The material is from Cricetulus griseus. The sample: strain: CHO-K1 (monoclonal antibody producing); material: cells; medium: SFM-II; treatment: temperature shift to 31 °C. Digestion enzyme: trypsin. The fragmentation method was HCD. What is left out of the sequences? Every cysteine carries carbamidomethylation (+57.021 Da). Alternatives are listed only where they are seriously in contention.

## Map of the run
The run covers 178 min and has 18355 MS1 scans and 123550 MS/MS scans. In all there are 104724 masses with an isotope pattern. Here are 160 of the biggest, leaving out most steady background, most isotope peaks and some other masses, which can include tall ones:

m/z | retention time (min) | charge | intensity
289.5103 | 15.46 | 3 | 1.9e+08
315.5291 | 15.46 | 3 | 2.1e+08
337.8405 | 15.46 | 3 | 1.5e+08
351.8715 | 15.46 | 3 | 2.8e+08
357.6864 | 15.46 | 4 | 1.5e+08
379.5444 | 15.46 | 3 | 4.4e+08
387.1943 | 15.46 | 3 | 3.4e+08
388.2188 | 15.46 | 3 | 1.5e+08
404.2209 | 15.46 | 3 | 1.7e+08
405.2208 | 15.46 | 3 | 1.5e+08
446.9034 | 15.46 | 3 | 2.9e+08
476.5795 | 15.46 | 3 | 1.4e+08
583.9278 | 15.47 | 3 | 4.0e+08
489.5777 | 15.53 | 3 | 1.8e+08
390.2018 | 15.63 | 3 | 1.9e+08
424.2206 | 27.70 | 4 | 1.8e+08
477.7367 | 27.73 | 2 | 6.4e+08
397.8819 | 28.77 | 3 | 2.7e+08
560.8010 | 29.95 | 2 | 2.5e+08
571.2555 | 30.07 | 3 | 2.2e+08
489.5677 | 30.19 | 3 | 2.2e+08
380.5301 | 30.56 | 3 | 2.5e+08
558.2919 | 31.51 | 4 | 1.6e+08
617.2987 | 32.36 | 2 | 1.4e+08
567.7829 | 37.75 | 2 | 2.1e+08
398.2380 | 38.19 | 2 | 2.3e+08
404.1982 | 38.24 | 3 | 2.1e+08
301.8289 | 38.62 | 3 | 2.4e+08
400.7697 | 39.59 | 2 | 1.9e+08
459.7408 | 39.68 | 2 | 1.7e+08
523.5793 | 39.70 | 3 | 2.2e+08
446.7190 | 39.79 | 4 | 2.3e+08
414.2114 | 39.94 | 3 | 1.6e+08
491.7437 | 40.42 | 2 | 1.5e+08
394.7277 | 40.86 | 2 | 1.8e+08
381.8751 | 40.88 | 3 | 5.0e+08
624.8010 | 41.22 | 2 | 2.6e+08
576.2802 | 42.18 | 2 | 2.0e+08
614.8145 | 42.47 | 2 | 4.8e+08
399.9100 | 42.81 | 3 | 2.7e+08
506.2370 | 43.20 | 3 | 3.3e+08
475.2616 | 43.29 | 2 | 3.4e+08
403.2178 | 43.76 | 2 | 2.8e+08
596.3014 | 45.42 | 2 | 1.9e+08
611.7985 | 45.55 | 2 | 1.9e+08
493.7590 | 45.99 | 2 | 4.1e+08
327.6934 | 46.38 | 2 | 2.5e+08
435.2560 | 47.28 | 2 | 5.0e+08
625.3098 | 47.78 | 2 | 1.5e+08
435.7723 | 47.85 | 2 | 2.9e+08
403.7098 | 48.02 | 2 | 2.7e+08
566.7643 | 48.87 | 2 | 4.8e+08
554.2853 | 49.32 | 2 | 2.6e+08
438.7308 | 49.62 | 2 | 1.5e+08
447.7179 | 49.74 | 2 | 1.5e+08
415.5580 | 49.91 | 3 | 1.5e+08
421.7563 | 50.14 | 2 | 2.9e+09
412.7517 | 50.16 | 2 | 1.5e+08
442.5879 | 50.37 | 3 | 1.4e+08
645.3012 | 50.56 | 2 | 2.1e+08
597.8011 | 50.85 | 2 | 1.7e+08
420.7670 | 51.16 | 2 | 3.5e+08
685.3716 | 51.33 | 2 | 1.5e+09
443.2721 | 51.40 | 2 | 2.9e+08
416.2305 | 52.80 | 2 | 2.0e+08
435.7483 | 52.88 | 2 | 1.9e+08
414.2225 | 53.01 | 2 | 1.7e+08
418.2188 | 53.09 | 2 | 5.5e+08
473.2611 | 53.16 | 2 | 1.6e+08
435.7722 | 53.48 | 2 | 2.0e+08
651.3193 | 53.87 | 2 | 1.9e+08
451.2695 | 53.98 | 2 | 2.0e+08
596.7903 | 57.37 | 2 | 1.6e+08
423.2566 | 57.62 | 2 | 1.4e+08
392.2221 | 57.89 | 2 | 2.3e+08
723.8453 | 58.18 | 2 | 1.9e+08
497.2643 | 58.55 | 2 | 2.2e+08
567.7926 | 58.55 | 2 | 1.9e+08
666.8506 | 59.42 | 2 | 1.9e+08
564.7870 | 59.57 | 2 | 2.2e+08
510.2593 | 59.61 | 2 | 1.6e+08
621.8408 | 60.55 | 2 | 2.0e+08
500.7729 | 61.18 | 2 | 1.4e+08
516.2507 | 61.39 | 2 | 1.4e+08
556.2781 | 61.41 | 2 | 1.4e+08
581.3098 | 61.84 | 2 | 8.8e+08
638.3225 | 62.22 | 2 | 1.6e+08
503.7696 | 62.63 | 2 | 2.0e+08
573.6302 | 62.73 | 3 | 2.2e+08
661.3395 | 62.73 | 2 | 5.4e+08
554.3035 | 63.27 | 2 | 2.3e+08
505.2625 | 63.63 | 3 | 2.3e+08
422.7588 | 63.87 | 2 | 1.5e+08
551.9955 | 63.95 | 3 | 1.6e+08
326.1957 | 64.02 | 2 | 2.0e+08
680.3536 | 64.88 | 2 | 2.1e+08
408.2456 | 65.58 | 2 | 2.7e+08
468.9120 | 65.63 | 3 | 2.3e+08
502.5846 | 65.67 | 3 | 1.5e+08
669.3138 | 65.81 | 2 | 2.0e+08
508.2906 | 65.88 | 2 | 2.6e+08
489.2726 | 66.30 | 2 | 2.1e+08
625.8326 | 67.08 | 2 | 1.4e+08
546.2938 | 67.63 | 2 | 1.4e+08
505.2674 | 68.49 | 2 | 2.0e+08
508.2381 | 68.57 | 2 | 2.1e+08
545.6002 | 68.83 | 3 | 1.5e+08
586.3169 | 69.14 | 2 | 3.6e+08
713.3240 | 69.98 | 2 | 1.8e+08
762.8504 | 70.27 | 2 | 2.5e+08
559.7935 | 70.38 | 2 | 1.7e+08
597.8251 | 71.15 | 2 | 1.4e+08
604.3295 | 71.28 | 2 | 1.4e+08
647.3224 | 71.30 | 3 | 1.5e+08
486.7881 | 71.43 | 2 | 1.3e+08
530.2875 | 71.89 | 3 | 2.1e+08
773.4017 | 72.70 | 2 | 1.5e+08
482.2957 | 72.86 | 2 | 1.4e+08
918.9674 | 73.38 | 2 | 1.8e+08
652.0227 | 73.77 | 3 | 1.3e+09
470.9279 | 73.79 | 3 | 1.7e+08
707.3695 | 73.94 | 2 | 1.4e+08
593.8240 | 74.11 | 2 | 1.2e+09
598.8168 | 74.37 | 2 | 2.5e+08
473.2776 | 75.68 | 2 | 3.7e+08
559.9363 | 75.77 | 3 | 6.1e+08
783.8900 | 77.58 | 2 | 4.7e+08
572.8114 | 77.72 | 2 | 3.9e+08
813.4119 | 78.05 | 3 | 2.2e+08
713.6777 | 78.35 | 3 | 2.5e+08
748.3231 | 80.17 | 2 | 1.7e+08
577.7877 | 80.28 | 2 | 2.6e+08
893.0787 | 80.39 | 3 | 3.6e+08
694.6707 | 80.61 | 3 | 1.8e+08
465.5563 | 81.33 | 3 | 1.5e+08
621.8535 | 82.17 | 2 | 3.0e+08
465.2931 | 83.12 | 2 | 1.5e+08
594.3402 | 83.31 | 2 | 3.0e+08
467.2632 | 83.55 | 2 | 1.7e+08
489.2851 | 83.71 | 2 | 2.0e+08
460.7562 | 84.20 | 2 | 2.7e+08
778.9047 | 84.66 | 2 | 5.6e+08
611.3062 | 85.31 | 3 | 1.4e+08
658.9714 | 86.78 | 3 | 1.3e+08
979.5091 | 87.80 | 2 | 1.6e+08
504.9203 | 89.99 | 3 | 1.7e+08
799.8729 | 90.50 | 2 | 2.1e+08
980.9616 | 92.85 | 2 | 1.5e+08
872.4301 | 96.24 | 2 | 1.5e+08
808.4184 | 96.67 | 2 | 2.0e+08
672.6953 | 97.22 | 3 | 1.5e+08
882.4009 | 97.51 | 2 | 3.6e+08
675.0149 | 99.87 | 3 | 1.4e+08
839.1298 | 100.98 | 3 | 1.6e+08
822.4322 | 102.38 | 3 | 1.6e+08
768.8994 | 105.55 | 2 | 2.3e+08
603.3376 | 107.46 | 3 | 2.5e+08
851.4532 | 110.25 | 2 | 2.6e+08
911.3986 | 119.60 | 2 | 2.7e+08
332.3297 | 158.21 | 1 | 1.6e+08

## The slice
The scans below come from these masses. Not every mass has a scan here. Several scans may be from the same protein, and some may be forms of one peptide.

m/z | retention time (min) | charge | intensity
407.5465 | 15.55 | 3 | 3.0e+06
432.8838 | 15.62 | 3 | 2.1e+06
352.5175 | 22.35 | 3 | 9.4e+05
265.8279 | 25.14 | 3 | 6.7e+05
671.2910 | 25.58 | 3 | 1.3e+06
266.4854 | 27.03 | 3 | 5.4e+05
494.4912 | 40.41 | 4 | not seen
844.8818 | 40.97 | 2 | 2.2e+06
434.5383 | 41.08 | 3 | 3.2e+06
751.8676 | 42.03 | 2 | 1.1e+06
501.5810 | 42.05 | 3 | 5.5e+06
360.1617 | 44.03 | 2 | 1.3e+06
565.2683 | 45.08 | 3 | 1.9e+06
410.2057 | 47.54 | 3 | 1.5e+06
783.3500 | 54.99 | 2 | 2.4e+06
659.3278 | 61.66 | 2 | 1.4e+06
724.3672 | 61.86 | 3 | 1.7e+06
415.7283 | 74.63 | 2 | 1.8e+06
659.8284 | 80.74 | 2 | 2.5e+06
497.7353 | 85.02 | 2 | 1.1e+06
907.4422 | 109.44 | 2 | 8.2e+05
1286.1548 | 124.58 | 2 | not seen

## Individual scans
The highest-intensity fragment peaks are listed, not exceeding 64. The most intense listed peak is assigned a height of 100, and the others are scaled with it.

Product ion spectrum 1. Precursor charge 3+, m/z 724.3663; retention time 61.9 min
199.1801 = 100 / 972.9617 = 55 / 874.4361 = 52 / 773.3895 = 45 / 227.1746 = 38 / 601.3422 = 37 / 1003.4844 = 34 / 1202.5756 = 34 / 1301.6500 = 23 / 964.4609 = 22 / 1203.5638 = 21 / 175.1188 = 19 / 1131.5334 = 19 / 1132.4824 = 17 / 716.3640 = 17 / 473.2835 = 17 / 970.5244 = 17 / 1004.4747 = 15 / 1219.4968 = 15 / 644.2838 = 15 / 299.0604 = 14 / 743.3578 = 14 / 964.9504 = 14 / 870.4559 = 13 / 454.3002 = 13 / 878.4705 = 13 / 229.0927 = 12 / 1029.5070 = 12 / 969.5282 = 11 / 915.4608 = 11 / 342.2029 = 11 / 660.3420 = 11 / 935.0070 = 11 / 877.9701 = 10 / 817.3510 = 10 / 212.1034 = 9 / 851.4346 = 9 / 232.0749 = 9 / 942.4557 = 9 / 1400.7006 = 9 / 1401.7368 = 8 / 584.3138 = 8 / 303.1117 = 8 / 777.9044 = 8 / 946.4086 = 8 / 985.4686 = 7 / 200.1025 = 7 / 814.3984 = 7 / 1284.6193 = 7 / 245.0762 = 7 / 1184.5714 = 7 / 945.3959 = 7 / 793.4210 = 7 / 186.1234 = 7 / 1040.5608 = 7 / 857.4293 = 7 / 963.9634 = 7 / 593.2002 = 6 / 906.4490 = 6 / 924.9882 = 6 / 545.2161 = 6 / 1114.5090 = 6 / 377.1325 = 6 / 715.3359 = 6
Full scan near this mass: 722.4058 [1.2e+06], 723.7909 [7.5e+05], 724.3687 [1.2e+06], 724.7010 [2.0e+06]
Proposed peptide: LLDEDGKVVAQETGDQGQLR
Confidence in the match: 0.99
Fragment annotation: 175.1188 -> y1, 186.1234 -> int. GK, 199.1801 -> a2, 200.1025 -> int. AQ, 227.1746 -> b2, 245.0762 -> int. DE, 342.2029 -> b3, 473.2835 -> y4, 584.3138 -> y5-NH3, 601.3422 -> y5, 716.3640 -> y6, 773.3895 -> y7, 793.4210 -> y15 2+, 870.4559 -> b8, 874.4361 -> y8, 906.4490 -> y17-H2O 2+, 915.4608 -> y17 2+, 942.4557 -> b18 2+, 963.9634 -> y18-H2O 2+, 964.4609 -> y18-NH3 2+, 969.5282 -> b9, 972.9617 -> y18 2+, 985.4686 -> y9-H2O, 1003.4844 -> y9, 1029.5070 -> y19 2+, 1040.5608 -> b10, 1114.5090 -> y10-NH3, 1131.5334 -> y10, 1184.5714 -> y11-H2O, 1202.5756 -> y11, 1284.6193 -> y12-NH3, 1301.6500 -> y12, 1400.7006 -> y13

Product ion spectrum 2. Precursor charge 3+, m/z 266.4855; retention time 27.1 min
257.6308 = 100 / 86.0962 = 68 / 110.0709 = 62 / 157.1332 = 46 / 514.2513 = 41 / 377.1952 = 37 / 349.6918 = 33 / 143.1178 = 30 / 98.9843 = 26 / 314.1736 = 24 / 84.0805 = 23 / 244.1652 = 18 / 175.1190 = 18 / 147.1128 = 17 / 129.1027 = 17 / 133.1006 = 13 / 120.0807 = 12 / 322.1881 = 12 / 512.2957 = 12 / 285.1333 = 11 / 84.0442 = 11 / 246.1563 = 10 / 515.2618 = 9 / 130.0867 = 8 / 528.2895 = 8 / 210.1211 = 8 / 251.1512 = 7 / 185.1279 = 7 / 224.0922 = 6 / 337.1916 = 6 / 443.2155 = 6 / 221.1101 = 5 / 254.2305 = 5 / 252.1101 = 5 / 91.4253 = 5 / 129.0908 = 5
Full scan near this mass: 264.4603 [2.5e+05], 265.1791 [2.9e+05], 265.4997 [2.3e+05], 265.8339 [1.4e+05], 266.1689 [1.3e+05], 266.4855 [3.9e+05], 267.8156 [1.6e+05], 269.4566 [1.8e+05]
Proposed peptide: VALHMAR
Confidence in the match: 0.99
Fragment annotation: 86.0962 -> imm L/I, 110.0709 -> imm H, 143.1178 -> a2, 157.1332 -> int. AL-CO, 175.1190 -> y1, 185.1279 -> int. AL, 246.1563 -> y2, 251.1512 -> int. LH, 257.6308 -> y4 2+, 314.1736 -> y5 2+, 322.1881 -> int. ALH, 349.6918 -> y6 2+, 377.1952 -> y3, 514.2513 -> y4

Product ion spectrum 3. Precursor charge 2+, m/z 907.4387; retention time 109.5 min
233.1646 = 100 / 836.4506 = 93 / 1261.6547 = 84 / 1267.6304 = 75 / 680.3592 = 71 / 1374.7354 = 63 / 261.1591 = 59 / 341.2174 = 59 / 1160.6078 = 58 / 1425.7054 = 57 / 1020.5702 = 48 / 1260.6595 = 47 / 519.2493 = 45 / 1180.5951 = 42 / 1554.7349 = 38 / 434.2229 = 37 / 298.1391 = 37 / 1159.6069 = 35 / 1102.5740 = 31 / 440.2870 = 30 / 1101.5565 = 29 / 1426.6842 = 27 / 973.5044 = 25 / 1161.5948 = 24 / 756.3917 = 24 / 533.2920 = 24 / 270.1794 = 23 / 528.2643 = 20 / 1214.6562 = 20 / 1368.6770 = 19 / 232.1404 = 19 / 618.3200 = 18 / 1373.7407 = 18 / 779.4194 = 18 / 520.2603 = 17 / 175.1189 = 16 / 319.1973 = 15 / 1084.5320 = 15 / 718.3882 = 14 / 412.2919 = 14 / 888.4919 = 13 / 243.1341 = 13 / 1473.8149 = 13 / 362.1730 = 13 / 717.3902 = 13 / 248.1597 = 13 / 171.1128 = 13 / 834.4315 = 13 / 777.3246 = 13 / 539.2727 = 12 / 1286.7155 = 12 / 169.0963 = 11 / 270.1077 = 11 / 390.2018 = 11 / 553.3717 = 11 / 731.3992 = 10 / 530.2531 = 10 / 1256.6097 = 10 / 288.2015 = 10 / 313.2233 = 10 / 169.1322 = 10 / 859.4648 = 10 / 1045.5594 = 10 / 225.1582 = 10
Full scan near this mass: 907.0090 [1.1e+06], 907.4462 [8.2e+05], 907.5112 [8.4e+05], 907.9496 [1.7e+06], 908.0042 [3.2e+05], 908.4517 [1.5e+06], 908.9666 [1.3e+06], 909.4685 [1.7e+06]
Proposed peptide: [Acetyl]-MEPAELQNQLVSAEGR
Confidence in the match: 0.90
Fragment annotation: 175.1189 -> y1, 232.1404 -> y2, 519.2493 -> y5, 618.3200 -> y6, 731.3992 -> y7, 756.3917 -> y14 2+, 859.4648 -> y8, 973.5044 -> y9, 1084.5320 -> y10-NH3, 1101.5565 -> y10, 1214.6562 -> y11
Probably co-isolated: GLVAVITGGASGLGLATAER (2+, m/z 907.01): 171.1128 -> b2, 270.1794 -> b3, 341.2174 -> b4, 440.2870 -> b5, 553.3717 -> b6, 717.3902 -> y7, 1045.5594 -> y11, 1159.6069 -> y13, 1260.6595 -> y14, 1373.7407 -> y15

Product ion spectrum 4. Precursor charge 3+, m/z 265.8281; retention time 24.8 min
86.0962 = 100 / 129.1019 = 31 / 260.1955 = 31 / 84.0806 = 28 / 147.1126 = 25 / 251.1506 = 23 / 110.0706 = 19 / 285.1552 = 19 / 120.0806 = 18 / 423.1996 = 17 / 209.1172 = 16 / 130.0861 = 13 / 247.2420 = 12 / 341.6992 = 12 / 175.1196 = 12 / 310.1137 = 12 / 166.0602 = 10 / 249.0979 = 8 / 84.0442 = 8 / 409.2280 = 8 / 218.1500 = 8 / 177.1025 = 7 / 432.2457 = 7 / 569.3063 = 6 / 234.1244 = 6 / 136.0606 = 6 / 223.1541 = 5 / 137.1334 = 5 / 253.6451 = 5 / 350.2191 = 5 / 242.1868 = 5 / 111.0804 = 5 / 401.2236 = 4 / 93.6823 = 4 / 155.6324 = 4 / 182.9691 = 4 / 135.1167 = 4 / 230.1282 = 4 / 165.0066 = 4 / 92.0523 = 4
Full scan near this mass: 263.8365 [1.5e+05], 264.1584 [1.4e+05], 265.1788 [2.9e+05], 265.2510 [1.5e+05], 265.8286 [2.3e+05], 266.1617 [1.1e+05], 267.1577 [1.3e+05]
Proposed peptide: LLHGDIK
Confidence in the match: 0.90
Fragment annotation: 84.0806 -> imm K-NH3, 86.0962 -> imm L/I, 110.0706 -> imm H, 129.1019 -> y1-H2O, 130.0861 -> y1-NH3, 147.1126 -> y1, 223.1541 -> int. LH-CO, 242.1868 -> y2-H2O, 251.1506 -> int. LH, 260.1955 -> y2, 285.1552 -> y5 2+, 310.1137 -> int. HGD, 341.6992 -> y6 2+, 423.1996 -> int. LHGD, 432.2457 -> y4, 569.3063 -> y5

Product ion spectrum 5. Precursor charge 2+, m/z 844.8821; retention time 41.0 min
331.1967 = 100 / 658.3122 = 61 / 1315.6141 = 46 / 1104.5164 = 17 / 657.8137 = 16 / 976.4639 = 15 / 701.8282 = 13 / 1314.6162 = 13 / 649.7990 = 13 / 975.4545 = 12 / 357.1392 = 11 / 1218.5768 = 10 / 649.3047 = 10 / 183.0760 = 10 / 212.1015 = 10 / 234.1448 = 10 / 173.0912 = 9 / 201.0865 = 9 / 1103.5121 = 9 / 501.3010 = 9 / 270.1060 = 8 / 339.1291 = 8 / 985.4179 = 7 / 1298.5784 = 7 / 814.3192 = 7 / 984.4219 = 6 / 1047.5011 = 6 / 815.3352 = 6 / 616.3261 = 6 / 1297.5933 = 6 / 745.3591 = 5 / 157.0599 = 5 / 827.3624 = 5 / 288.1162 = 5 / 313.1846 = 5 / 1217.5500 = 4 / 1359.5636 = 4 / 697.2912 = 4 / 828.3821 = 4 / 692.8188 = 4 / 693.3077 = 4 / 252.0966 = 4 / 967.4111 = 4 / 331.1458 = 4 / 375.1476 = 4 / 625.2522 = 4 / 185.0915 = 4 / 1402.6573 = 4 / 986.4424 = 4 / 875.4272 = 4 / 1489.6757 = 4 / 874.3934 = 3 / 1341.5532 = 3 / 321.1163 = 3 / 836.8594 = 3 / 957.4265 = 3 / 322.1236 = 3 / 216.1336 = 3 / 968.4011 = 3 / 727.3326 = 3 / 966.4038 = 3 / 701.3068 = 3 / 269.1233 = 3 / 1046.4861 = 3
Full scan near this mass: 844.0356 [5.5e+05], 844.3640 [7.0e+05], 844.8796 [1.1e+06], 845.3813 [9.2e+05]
Proposed peptide: EASSPNGATEEDGIPSK
Confidence in the match: 0.99
Fragment annotation: 173.0912 -> a2, 183.0760 -> b2-H2O, 185.0915 -> int. SP, 201.0865 -> b2, 212.1015 -> int. PN, 216.1336 -> y2-H2O, 234.1448 -> y2, 269.1233 -> int. PNG, 270.1060 -> b3-H2O, 288.1162 -> b3, 313.1846 -> y3-H2O, 331.1967 -> y3, 357.1392 -> b4-H2O, 375.1476 -> b4, 501.3010 -> y5, 616.3261 -> y6, 625.2522 -> b7-H2O, 649.3047 -> y13-NH3 2+, 657.8137 -> y13 2+, 692.8188 -> y14-NH3 2+, 697.2912 -> b8-NH3, 745.3591 -> y7, 815.3352 -> b9, 874.3934 -> y8, 957.4265 -> y9-H2O, 975.4545 -> y9, 976.4639 -> y9 iso1, 1046.4861 -> y10, 1103.5121 -> y11, 1217.5500 -> y12, 1297.5933 -> y13-NH3, 1314.6162 -> y13, 1341.5532 -> b14-NH3

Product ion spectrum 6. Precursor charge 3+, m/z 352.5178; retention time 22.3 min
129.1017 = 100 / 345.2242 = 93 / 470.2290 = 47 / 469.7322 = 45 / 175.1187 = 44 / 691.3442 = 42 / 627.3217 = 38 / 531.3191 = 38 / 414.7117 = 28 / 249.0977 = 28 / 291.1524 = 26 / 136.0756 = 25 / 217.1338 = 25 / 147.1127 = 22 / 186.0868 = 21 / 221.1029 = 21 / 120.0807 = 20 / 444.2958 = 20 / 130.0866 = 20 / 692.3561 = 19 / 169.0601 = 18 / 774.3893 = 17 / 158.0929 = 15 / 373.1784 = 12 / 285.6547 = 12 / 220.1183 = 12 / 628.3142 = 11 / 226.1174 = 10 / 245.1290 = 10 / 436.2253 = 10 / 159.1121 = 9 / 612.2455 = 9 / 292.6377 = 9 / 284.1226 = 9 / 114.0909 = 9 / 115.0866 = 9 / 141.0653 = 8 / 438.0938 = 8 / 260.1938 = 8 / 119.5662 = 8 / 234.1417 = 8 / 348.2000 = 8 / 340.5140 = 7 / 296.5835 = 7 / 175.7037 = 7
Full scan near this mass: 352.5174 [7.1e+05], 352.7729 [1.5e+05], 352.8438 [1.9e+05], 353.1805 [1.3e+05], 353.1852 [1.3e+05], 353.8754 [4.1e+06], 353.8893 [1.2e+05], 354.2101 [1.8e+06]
Proposed peptide: VQHCSVGLR
Confidence in the match: 0.99
Fragment annotation: 158.0929 -> y1-NH3, 175.1187 -> y1, 345.2242 -> y3, 414.7117 -> y7 2+, 444.2958 -> y4, 469.7322 -> y8-H2O 2+, 470.2290 -> y8-NH3 2+, 531.3191 -> y5, 612.2455 -> b5, 691.3442 -> y6

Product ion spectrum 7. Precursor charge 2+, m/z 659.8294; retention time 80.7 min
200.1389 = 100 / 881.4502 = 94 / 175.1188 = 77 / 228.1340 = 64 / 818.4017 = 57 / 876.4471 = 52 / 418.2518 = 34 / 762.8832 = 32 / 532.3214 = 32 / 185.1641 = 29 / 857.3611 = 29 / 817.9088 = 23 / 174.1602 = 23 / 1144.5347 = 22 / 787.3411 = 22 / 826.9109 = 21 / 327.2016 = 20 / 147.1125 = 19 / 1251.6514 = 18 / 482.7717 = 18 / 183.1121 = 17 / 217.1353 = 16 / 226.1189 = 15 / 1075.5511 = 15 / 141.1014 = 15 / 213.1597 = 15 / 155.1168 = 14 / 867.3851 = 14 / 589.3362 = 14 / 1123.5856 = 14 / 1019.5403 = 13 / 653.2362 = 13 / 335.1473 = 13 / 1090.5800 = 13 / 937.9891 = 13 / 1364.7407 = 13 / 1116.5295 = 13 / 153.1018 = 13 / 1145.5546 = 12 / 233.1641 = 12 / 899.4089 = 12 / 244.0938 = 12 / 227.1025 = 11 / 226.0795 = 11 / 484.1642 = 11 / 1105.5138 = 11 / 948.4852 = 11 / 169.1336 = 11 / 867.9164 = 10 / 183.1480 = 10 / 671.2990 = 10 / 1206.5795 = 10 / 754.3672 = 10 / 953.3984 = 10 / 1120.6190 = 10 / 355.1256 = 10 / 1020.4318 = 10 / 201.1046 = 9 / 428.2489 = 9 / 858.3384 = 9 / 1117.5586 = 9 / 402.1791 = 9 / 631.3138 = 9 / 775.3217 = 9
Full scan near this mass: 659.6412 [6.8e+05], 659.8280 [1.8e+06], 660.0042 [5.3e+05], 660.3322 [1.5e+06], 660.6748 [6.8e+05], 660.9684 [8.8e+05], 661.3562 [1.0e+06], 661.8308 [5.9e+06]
Proposed peptide: [Gln->pyro-Glu]-QNEEFRPFIR
Confidence in the match: 0.98
Fragment annotation: 175.1188 -> y1, 226.0795 -> b2, 355.1256 -> b3, 418.2518 -> y6 2+, 482.7717 -> y7 2+, 484.1642 -> b4, 532.3214 -> y4, 787.3411 -> b6, 1075.5511 -> y8-H2O, 1144.5347 -> b9

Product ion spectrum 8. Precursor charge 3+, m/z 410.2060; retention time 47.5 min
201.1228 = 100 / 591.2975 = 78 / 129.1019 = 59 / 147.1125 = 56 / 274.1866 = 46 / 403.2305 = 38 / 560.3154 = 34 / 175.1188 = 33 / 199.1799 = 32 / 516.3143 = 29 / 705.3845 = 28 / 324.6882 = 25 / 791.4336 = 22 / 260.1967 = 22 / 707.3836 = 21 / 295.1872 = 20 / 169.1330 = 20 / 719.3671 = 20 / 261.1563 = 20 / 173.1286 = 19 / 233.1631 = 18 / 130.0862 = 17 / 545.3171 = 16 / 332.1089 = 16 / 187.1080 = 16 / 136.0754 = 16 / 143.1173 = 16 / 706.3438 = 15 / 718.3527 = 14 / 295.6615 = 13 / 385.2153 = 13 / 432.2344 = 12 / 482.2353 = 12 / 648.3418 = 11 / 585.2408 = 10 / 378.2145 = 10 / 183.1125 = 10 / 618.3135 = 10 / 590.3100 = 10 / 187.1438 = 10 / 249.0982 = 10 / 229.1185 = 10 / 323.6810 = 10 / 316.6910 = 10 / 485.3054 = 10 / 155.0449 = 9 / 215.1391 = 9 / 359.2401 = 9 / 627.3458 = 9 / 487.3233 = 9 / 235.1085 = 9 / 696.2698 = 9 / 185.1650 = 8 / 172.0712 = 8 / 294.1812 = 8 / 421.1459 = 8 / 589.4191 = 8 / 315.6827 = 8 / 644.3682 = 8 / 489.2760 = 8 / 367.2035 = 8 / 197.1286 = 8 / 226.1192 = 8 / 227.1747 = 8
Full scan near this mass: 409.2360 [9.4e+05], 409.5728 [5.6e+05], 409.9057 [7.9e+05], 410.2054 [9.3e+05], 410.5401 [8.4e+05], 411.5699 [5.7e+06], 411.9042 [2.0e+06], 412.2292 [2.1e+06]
Proposed peptide: GNEHFQLEVR
Confidence in the match: 0.99
Fragment annotation: 155.0449 -> b2-NH3, 172.0712 -> b2, 175.1188 -> y1, 274.1866 -> y2, 385.2153 -> y3-H2O, 403.2305 -> y3, 421.1459 -> b4-NH3, 516.3143 -> y4, 585.2408 -> b5, 627.3458 -> y5-NH3, 644.3682 -> y5, 696.2698 -> b6-NH3, 791.4336 -> y6

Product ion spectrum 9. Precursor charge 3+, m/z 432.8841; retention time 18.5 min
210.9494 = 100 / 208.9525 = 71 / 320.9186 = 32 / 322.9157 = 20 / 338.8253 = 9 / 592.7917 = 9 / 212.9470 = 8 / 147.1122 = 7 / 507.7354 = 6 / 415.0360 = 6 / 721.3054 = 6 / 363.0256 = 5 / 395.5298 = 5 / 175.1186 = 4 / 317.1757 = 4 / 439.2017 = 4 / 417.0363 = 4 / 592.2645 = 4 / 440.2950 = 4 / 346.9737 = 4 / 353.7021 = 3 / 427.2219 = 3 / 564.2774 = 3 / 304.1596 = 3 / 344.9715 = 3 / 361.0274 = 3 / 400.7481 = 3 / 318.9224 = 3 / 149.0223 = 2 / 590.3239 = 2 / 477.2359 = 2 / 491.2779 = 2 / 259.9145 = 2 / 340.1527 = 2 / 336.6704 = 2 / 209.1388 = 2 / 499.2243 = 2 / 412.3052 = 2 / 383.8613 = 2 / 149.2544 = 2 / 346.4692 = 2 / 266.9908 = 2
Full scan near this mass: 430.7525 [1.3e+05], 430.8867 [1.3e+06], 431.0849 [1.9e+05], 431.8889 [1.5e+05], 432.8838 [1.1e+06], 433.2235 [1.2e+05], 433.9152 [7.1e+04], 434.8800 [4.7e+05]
Proposed peptide: unknown

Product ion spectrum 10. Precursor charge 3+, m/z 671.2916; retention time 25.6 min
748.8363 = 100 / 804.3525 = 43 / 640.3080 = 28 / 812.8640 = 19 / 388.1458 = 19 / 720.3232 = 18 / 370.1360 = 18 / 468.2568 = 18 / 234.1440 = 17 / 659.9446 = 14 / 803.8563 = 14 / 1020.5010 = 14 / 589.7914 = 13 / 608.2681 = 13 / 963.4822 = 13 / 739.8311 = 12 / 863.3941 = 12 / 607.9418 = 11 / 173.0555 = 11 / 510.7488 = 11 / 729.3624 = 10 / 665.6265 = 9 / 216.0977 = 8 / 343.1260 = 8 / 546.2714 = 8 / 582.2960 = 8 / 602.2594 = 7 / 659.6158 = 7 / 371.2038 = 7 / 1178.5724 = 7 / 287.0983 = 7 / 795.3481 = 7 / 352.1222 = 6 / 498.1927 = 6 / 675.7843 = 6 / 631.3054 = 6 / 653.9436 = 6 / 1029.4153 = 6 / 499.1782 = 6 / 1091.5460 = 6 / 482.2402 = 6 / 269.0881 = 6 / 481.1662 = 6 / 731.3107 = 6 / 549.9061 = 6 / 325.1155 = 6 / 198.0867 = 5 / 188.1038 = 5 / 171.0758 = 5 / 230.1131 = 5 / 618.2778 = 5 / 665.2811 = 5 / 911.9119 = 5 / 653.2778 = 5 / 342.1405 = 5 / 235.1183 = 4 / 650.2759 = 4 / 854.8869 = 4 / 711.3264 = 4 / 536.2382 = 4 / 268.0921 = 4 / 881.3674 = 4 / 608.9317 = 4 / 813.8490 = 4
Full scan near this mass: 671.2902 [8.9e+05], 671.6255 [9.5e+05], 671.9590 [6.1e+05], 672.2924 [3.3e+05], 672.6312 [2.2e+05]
Proposed peptide: GMDGMNLDSQTERAEGSIT
Confidence in the match: 0.60
Fragment annotation: 482.2402 -> y9 2+, 546.2714 -> y10 2+, 589.7914 -> y11 2+, 665.2811 -> prec-H2O 3+, 665.6265 -> prec-NH3 3+, 854.8869 -> y16 2+, 881.3674 -> b17-H2O 2+, 963.4822 -> y9, 1091.5460 -> y10, 1178.5724 -> y11

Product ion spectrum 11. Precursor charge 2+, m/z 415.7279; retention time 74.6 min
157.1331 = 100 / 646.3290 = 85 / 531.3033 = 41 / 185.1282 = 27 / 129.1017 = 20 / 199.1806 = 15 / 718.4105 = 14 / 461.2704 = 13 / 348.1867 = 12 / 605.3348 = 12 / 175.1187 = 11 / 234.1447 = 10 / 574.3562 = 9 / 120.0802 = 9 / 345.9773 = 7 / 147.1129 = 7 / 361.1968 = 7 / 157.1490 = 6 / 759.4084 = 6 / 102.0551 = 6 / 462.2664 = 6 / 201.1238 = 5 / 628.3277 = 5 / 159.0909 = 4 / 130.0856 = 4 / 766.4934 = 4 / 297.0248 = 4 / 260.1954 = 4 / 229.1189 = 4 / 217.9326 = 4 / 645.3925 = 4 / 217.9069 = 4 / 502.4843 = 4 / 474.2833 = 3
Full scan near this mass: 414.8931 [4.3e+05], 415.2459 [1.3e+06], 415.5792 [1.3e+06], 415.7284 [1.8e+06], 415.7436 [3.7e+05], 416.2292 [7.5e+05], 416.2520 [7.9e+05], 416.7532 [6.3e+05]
Proposed peptide: ALDGLWR
Confidence in the match: 0.99
Fragment annotation: 157.1331 -> a2, 159.0909 -> imm W, 175.1187 -> y1, 185.1282 -> b2, 201.1238 -> int. LD-CO, 229.1189 -> int. LD, 361.1968 -> y2, 474.2833 -> y3, 531.3033 -> y4, 646.3290 -> y5, 759.4084 -> y6
Probably co-isolated: LKDLEALLNSK (3+, m/z 415.25): 147.1129 -> y1, 234.1447 -> y2, 348.1867 -> y3, 461.2704 -> y4, 574.3562 -> y5, 645.3925 -> y6

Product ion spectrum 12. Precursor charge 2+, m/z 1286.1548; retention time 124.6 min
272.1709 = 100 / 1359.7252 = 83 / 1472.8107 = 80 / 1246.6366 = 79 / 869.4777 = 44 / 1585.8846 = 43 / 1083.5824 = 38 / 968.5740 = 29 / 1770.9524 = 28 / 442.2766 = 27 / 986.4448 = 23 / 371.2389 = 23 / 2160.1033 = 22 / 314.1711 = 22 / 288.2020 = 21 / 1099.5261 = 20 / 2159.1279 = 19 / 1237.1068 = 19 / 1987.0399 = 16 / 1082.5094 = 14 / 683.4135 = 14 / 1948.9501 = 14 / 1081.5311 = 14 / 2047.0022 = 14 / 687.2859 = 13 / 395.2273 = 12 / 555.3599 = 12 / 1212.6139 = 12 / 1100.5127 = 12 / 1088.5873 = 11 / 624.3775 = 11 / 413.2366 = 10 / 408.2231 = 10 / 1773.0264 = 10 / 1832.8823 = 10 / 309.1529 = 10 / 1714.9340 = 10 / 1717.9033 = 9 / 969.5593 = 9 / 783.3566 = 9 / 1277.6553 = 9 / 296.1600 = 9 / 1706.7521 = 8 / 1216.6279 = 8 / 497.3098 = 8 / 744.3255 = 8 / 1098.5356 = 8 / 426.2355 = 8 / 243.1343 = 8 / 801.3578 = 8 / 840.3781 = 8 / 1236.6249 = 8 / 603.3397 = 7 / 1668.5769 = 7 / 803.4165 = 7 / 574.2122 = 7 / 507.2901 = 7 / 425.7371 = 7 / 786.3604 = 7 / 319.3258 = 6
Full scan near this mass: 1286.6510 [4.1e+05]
Proposed peptide: EIAVGDSEGQIIIYDVGEQIAVPR
Confidence in the match: 0.90
Fragment annotation: 243.1343 -> b2, 272.1709 -> y2, 296.1600 -> b3-H2O, 314.1711 -> b3, 371.2389 -> y3, 395.2273 -> b4-H2O, 413.2366 -> b4, 442.2766 -> y4, 555.3599 -> y5, 683.4135 -> y6, 783.3566 -> b8-H2O, 801.3578 -> b8, 840.3781 -> b9-H2O, 869.4777 -> y8, 986.4448 -> b10, 1081.5311 -> b11-H2O, 1082.5094 -> b11-NH3, 1083.5824 -> y10, 1099.5261 -> b11, 1212.6139 -> b12, 1246.6366 -> y11, 1277.6553 -> prec-NH3 2+, 1359.7252 -> y12, 1472.8107 -> y13, 1585.8846 -> y14, 1770.9524 -> y16, 1987.0399 -> y18, 2159.1279 -> y20

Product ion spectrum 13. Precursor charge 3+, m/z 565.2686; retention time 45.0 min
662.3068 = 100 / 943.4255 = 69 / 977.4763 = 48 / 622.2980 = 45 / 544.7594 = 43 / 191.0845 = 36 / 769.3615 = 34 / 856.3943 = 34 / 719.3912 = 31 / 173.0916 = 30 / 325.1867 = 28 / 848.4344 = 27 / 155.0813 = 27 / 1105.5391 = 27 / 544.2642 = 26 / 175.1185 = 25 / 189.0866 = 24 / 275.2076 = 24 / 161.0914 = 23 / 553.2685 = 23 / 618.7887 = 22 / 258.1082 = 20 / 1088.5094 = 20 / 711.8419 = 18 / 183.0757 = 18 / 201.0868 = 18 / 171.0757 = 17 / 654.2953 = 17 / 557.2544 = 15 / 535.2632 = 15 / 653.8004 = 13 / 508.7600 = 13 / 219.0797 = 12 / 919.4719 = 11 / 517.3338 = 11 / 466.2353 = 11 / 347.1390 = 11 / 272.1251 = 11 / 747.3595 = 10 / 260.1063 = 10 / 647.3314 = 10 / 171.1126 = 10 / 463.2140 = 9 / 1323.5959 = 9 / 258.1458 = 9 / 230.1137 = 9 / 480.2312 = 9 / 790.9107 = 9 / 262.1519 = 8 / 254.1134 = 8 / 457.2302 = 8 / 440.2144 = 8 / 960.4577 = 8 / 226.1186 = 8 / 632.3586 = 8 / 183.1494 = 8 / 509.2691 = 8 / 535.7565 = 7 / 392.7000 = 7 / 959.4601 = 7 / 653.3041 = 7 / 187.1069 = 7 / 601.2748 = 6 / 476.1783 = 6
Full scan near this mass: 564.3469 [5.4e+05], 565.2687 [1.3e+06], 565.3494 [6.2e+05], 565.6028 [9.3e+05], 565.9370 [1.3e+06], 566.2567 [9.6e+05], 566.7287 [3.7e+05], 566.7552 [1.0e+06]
Proposed peptide: EAAVSMQEESDLEKK
Confidence in the match: 0.99
Fragment annotation: 171.1126 -> int. AV, 173.0916 -> a2, 183.0757 -> b2-H2O, 187.1069 -> int. VS, 191.0845 -> int. SM-CO, 201.0868 -> b2, 219.0797 -> int. SM, 230.1137 -> int. QE-CO, 254.1134 -> b3-H2O, 258.1082 -> int. QE, 258.1458 -> int. EK, 260.1063 -> int. MQ, 272.1251 -> b3, 275.2076 -> y2, 347.1390 -> int. SMQ, 440.2144 -> b5-H2O, 476.1783 -> int. SMQE, 480.2312 -> y8-H2O 2+, 517.3338 -> y4, 544.2642 -> y9-H2O 2+, 544.7594 -> y9-NH3 2+, 553.2685 -> y9 2+, 618.7887 -> y10 2+, 632.3586 -> y5, 653.3041 -> y11-H2O 2+, 653.8004 -> y11-NH3 2+, 662.3068 -> y11 2+, 711.8419 -> y12 2+, 719.3912 -> y6, 747.3595 -> y13 2+, 848.4344 -> y7, 959.4601 -> y8-H2O, 960.4577 -> y8-NH3, 977.4763 -> y8, 1088.5094 -> y9-NH3, 1105.5391 -> y9, 1323.5959 -> y11

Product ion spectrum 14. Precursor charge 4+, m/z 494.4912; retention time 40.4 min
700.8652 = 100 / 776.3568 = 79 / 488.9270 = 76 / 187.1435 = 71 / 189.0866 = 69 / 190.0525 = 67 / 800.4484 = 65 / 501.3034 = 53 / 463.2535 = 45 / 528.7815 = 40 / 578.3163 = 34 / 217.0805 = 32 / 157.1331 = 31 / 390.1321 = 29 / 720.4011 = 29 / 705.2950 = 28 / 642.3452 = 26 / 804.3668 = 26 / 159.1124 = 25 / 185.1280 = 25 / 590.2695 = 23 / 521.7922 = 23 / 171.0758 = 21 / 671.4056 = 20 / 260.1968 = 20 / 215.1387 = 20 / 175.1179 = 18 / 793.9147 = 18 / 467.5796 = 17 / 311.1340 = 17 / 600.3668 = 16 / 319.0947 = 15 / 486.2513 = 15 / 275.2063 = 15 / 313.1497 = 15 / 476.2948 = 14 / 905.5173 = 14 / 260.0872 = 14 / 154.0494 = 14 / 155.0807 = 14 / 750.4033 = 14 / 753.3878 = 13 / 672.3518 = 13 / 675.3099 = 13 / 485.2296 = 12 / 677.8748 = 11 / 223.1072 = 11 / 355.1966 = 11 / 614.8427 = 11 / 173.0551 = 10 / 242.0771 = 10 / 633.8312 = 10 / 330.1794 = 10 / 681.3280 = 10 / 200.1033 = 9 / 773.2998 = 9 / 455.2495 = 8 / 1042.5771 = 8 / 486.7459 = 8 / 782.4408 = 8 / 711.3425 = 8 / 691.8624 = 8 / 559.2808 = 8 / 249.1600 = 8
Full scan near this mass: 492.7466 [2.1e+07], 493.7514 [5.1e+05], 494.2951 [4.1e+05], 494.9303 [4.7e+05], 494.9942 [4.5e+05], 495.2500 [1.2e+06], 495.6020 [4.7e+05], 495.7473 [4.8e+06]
Proposed peptide: SEGDSVGDSVHGKPSVVYR
Confidence in the match: 0.99
Fragment annotation: 175.1179 -> y1, 189.0866 -> a2, 217.0805 -> b2, 242.0771 -> int. GDS-H2O, 260.0872 -> int. GDS, 467.5796 -> y13 3+, 521.7922 -> y9 2+, 614.8427 -> y11 2+, 672.3518 -> y12 2+, 691.8624 -> y13-H2O 2+, 700.8652 -> y13 2+, 720.4011 -> y6, 750.4033 -> y14 2+, 793.9147 -> y15 2+, 905.5173 -> y8, 1042.5771 -> y9

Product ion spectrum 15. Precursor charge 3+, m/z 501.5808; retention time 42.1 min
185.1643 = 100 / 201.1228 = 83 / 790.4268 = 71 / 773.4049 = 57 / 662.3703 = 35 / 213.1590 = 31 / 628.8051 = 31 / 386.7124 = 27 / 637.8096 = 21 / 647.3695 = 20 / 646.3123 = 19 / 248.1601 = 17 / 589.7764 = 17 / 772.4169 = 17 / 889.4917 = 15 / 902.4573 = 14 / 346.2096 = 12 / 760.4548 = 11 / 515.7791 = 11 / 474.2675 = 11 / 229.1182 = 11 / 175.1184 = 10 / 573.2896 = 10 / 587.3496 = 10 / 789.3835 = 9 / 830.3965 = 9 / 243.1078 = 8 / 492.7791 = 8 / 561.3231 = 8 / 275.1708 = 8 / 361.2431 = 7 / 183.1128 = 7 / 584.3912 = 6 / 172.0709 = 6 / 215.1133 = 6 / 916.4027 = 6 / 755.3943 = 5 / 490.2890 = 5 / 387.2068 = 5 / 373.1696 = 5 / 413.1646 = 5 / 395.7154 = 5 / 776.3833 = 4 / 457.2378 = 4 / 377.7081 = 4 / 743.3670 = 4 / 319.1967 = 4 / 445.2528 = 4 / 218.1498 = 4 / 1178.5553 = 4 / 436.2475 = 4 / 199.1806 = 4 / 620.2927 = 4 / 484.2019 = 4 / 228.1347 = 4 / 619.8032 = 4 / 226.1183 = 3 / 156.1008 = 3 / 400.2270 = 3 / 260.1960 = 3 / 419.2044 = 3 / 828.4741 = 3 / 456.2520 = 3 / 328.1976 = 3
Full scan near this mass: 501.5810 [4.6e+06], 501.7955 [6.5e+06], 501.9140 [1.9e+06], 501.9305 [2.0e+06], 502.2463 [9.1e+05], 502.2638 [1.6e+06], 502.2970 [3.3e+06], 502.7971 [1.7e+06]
Proposed peptide: DLEDKEGEIQAGAK
Confidence in the match: 0.99
Fragment annotation: 201.1228 -> a2, 218.1498 -> y2, 229.1182 -> b2, 275.1708 -> y3, 328.1976 -> y4-H2O, 346.2096 -> y4, 373.1696 -> int. EDK, 387.2068 -> y8 2+, 457.2378 -> y5-NH3, 474.2675 -> y5, 515.7791 -> y10 2+, 573.2896 -> y11 2+, 587.3496 -> y6, 628.8051 -> y12-H2O 2+, 637.8096 -> y12 2+, 755.3943 -> y8-H2O, 773.4049 -> y8, 902.4573 -> y9, 916.4027 -> b8

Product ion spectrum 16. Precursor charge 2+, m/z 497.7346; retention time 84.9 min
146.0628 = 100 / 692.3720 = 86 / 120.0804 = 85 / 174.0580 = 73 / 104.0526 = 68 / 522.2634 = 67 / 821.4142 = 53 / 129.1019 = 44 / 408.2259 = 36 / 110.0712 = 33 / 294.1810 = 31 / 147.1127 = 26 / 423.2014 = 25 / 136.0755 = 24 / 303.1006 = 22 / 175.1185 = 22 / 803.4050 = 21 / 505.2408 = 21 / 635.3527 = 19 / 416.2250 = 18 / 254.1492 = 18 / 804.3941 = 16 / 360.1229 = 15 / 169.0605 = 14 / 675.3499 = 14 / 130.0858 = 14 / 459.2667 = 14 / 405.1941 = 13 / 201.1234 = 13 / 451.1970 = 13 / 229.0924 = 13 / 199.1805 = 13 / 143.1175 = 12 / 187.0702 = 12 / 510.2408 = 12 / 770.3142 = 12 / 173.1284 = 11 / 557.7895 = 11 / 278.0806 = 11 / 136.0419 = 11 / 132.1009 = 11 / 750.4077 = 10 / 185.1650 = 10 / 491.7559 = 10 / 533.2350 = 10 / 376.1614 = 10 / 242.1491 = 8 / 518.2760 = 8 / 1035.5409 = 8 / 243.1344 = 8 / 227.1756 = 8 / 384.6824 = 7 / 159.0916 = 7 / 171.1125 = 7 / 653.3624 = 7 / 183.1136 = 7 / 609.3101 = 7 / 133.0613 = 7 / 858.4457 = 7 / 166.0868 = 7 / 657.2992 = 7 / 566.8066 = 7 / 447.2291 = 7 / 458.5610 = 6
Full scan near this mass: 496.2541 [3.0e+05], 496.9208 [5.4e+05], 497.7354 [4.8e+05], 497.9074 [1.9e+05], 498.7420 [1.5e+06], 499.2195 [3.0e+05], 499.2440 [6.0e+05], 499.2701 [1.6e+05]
Proposed peptide: [Acetyl]-MEGINNFK
Confidence in the match: 0.99
Fragment annotation: 104.0526 -> imm M, 120.0804 -> imm F, 129.1019 -> y1-H2O, 130.0858 -> y1-NH3, 143.1175 -> int. GI-CO, 146.0628 -> a1, 147.1127 -> y1, 169.0605 -> int. EG-H2O, 171.1125 -> int. GI, 174.0580 -> b1, 187.0702 -> int. EG, 229.0924 -> int. NN, 294.1810 -> y2, 303.1006 -> b2, 360.1229 -> b3, 376.1614 -> int. NNF, 408.2259 -> y3, 505.2408 -> y4-NH3, 522.2634 -> y4, 635.3527 -> y5, 675.3499 -> y6-NH3, 692.3720 -> y6, 803.4050 -> y7-H2O, 804.3941 -> y7-NH3, 821.4142 -> y7

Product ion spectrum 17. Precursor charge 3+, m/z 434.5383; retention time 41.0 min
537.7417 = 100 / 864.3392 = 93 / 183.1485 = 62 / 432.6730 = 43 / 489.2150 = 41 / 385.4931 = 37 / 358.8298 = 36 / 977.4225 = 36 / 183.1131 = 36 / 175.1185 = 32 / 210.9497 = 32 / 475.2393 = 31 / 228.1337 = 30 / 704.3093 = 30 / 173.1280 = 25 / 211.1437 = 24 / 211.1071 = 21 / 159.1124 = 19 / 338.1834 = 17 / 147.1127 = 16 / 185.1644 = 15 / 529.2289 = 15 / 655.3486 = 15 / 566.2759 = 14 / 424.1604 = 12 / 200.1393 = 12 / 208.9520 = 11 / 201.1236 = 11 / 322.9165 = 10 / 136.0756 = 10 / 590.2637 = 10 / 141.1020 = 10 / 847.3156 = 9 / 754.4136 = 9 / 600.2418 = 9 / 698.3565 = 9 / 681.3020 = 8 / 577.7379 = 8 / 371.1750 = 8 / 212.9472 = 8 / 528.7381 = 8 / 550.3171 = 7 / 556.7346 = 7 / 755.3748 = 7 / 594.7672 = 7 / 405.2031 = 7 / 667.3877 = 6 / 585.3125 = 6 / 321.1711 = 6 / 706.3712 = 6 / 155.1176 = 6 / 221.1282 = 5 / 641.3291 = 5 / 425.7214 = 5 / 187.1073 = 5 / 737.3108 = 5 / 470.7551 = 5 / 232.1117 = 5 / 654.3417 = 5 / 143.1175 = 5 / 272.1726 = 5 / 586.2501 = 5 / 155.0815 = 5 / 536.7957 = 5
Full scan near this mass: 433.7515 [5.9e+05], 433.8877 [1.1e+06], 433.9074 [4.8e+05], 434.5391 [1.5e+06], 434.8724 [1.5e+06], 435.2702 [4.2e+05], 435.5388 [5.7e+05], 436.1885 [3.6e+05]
Proposed peptide: INPLCNDHYR
Confidence in the match: 0.99
Fragment annotation: 136.0756 -> imm Y, 175.1185 -> y1, 183.1485 -> int. PL-CO, 200.1393 -> a2, 211.1071 -> b2-NH3, 211.1437 -> int. PL, 228.1337 -> b2, 338.1834 -> y2, 358.8298 -> y8 3+, 371.1750 -> int. PLC, 424.1604 -> y6-NH3 2+, 432.6730 -> y6 2+, 475.2393 -> y3, 489.2150 -> y7 2+, 528.7381 -> y8-H2O 2+, 529.2289 -> y8-NH3 2+, 537.7417 -> y8 2+, 586.2501 -> y9-NH3 2+, 590.2637 -> y4, 594.7672 -> y9 2+, 600.2418 -> int. PLCND, 704.3093 -> y5, 847.3156 -> y6-NH3, 864.3392 -> y6, 977.4225 -> y7

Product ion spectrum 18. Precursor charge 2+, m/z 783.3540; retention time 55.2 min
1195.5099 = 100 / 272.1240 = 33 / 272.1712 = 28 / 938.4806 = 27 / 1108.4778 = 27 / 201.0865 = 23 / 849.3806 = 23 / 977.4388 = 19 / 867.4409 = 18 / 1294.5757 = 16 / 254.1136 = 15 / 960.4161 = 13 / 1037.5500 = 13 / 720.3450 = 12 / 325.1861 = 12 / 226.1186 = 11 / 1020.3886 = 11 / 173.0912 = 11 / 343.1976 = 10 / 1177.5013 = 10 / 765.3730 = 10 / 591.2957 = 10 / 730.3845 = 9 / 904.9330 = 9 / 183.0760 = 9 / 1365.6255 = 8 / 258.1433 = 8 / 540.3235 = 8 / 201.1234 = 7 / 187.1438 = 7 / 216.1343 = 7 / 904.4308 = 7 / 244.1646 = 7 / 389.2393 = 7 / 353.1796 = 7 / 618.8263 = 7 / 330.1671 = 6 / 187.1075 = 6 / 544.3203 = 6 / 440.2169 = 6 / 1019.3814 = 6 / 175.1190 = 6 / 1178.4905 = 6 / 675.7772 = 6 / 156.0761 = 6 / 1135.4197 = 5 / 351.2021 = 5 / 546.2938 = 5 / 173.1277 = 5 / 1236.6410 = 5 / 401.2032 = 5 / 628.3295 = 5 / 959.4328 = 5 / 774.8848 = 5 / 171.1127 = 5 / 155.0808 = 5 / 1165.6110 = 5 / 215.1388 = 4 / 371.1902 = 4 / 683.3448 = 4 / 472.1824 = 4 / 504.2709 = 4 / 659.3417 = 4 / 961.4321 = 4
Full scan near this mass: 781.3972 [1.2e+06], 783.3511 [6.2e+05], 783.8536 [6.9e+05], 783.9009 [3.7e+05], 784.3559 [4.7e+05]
Against scan 13, this peptide measures about 128.09 Da lighter. Recurring here: that scan's b2 and b3. Moved by the same mass: that scan's y4 to 389.2393 (y3 here), y5 to 504.2709 (y4 here), y6 to 591.2957 (y5 here), y7 to 720.3450 (y6 here), y8 to 849.3806 (y7 here).
Proposed peptide: EAAVSMQEESDLEK
Confidence in the match: 0.99
Fragment annotation: 171.1127 -> int. AV, 173.0912 -> a2, 183.0760 -> b2-H2O, 187.1075 -> int. VS, 201.0865 -> b2, 254.1136 -> b3-H2O, 258.1433 -> y2-H2O, 272.1240 -> b3, 343.1976 -> a4, 353.1796 -> b4-H2O, 371.1902 -> b4, 389.2393 -> y3, 440.2169 -> b5-H2O, 504.2709 -> y4, 591.2957 -> y5, 720.3450 -> y6, 849.3806 -> y7, 959.4328 -> y8-H2O, 960.4161 -> y8-NH3, 977.4388 -> y8, 1108.4778 -> y9, 1177.5013 -> y10-H2O, 1178.4905 -> y10-NH3, 1195.5099 -> y10, 1294.5757 -> y11, 1365.6255 -> y12

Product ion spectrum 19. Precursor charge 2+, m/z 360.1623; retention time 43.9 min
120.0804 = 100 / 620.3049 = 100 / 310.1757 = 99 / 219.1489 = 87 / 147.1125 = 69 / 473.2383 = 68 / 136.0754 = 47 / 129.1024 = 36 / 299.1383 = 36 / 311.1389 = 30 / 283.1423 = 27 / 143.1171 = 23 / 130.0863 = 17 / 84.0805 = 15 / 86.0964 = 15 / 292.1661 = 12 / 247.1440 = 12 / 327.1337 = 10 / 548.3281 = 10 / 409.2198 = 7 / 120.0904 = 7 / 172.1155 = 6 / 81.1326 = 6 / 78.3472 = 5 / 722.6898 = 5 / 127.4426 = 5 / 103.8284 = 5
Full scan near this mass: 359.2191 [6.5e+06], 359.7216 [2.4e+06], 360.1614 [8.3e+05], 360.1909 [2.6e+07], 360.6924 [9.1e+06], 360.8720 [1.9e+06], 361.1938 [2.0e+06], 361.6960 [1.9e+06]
Proposed peptide: no confident match

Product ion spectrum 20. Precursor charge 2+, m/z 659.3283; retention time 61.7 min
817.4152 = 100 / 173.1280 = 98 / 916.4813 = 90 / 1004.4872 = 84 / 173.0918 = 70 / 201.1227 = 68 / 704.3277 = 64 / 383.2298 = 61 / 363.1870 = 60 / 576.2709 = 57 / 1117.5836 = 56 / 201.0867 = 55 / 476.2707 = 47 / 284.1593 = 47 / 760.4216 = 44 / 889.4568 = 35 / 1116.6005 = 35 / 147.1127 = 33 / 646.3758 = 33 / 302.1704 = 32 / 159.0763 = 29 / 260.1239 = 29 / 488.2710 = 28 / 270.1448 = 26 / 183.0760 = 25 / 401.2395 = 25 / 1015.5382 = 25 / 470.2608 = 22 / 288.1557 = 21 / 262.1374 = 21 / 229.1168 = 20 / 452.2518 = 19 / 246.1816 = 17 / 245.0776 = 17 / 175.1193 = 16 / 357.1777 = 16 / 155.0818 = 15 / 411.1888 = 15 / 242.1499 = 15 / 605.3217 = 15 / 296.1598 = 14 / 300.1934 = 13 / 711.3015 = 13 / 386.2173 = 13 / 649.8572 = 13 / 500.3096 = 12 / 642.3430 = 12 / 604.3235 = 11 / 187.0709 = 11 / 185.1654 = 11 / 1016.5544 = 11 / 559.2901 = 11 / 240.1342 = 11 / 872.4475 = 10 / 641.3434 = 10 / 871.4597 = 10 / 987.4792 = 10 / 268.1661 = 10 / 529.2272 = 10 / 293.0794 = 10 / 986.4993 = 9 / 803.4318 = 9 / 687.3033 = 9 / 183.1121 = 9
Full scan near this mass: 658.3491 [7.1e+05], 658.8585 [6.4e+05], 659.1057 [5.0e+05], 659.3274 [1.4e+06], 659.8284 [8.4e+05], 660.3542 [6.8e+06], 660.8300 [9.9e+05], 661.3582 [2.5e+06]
Proposed peptide: EALDENGIITDK
Confidence in the match: 0.99
Fragment annotation: 147.1127 -> y1, 173.0918 -> a2, 183.0760 -> b2-H2O, 201.0867 -> b2, 262.1374 -> y2, 296.1598 -> b3-H2O, 363.1870 -> y3, 411.1888 -> b4-H2O, 476.2707 -> y4, 559.2901 -> y10 2+, 646.3758 -> y6, 760.4216 -> y7, 889.4568 -> y8, 1004.4872 -> y9
Probably co-isolated: SITVVLQGENTR (2+, m/z 658.86): 175.1193 -> y1, 201.1227 -> b2, 302.1704 -> b3, 401.2395 -> b4, 500.3096 -> b5, 576.2709 -> y5, 704.3277 -> y6, 817.4152 -> y7, 916.4813 -> y8, 1116.6005 -> y10

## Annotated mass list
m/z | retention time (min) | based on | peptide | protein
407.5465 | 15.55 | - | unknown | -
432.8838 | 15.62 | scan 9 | unknown | -
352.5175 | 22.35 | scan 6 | VQHCSVGLR | PCYT1A
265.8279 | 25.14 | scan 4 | LLHGDIK | Pbk
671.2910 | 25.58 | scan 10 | GMDGMNLDSQTERAEGSIT (uncertain) | Apolipoprotein B-100 receptor (G3IK15), if the peptide is right
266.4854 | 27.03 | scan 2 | VALHMAR | Pbk
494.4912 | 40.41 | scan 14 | SEGDSVGDSVHGKPSVVYR | Rer1
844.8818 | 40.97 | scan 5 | EASSPNGATEEDGIPSK | PCYT1A
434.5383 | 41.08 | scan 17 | INPLCNDHYR | Pbk
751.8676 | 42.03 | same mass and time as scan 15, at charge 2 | DLEDKEGEIQAGAK | Dync1i2
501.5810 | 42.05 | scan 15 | DLEDKEGEIQAGAK | Dync1i2
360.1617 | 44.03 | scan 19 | unknown | -
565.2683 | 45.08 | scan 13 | EAAVSMQEESDLEKK | Dync1i2
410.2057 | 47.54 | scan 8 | GNEHFQLEVR | Gusb
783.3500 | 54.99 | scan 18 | EAAVSMQEESDLEK | Dync1i2
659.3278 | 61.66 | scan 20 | EALDENGIITDK | Pbk
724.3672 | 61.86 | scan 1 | LLDEDGKVVAQETGDQGQLR | Gusb
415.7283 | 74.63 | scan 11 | ALDGLWR | Gusb
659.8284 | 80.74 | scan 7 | [Gln->pyro-Glu]-QNEEFRPFIR | Rer1
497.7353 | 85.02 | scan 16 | [Acetyl]-MEGINNFK | Pbk
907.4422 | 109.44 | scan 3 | [Acetyl]-MEPAELQNQLVSAEGR | Rabif
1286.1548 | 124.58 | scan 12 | EIAVGDSEGQIIIYDVGEQIAVPR | Dync1i2

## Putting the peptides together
- Scans 1, 8 and 11: 3 peptides of Beta-glucuronidase (Gusb, A0A9J7G0H5). These scans cover residues 47-53 and 267-296 of its 676 residues.
- Scans 2, 4, 16, 17 and 20: 5 peptides of Lymphokine-activated killer T-cell-originated protein kinase (Pbk, G3HNI7). These scans cover residues 1-8, 66-75, 146-152, 163-169 and 216-227 of its 323 residues.
- Scans 5 and 6: 2 peptides of Choline-phosphate cytidylyltransferase A (PCYT1A, P49584). These scans cover residues 17-42 of its 367 residues.
- Scans 7 and 14: 2 peptides of Protein RER1 (Rer1, G3I1X5). These scans cover residues 2-20 and 105-114 of its 196 residues.
- Scans 12, 13, 15 and 18: 4 peptides of Cytoplasmic dynein 1 intermediate chain 2 (Dync1i2, A0A9J7G3H3). These scans cover residues 42-56, 225-238 and 558-581 of its 612 residues.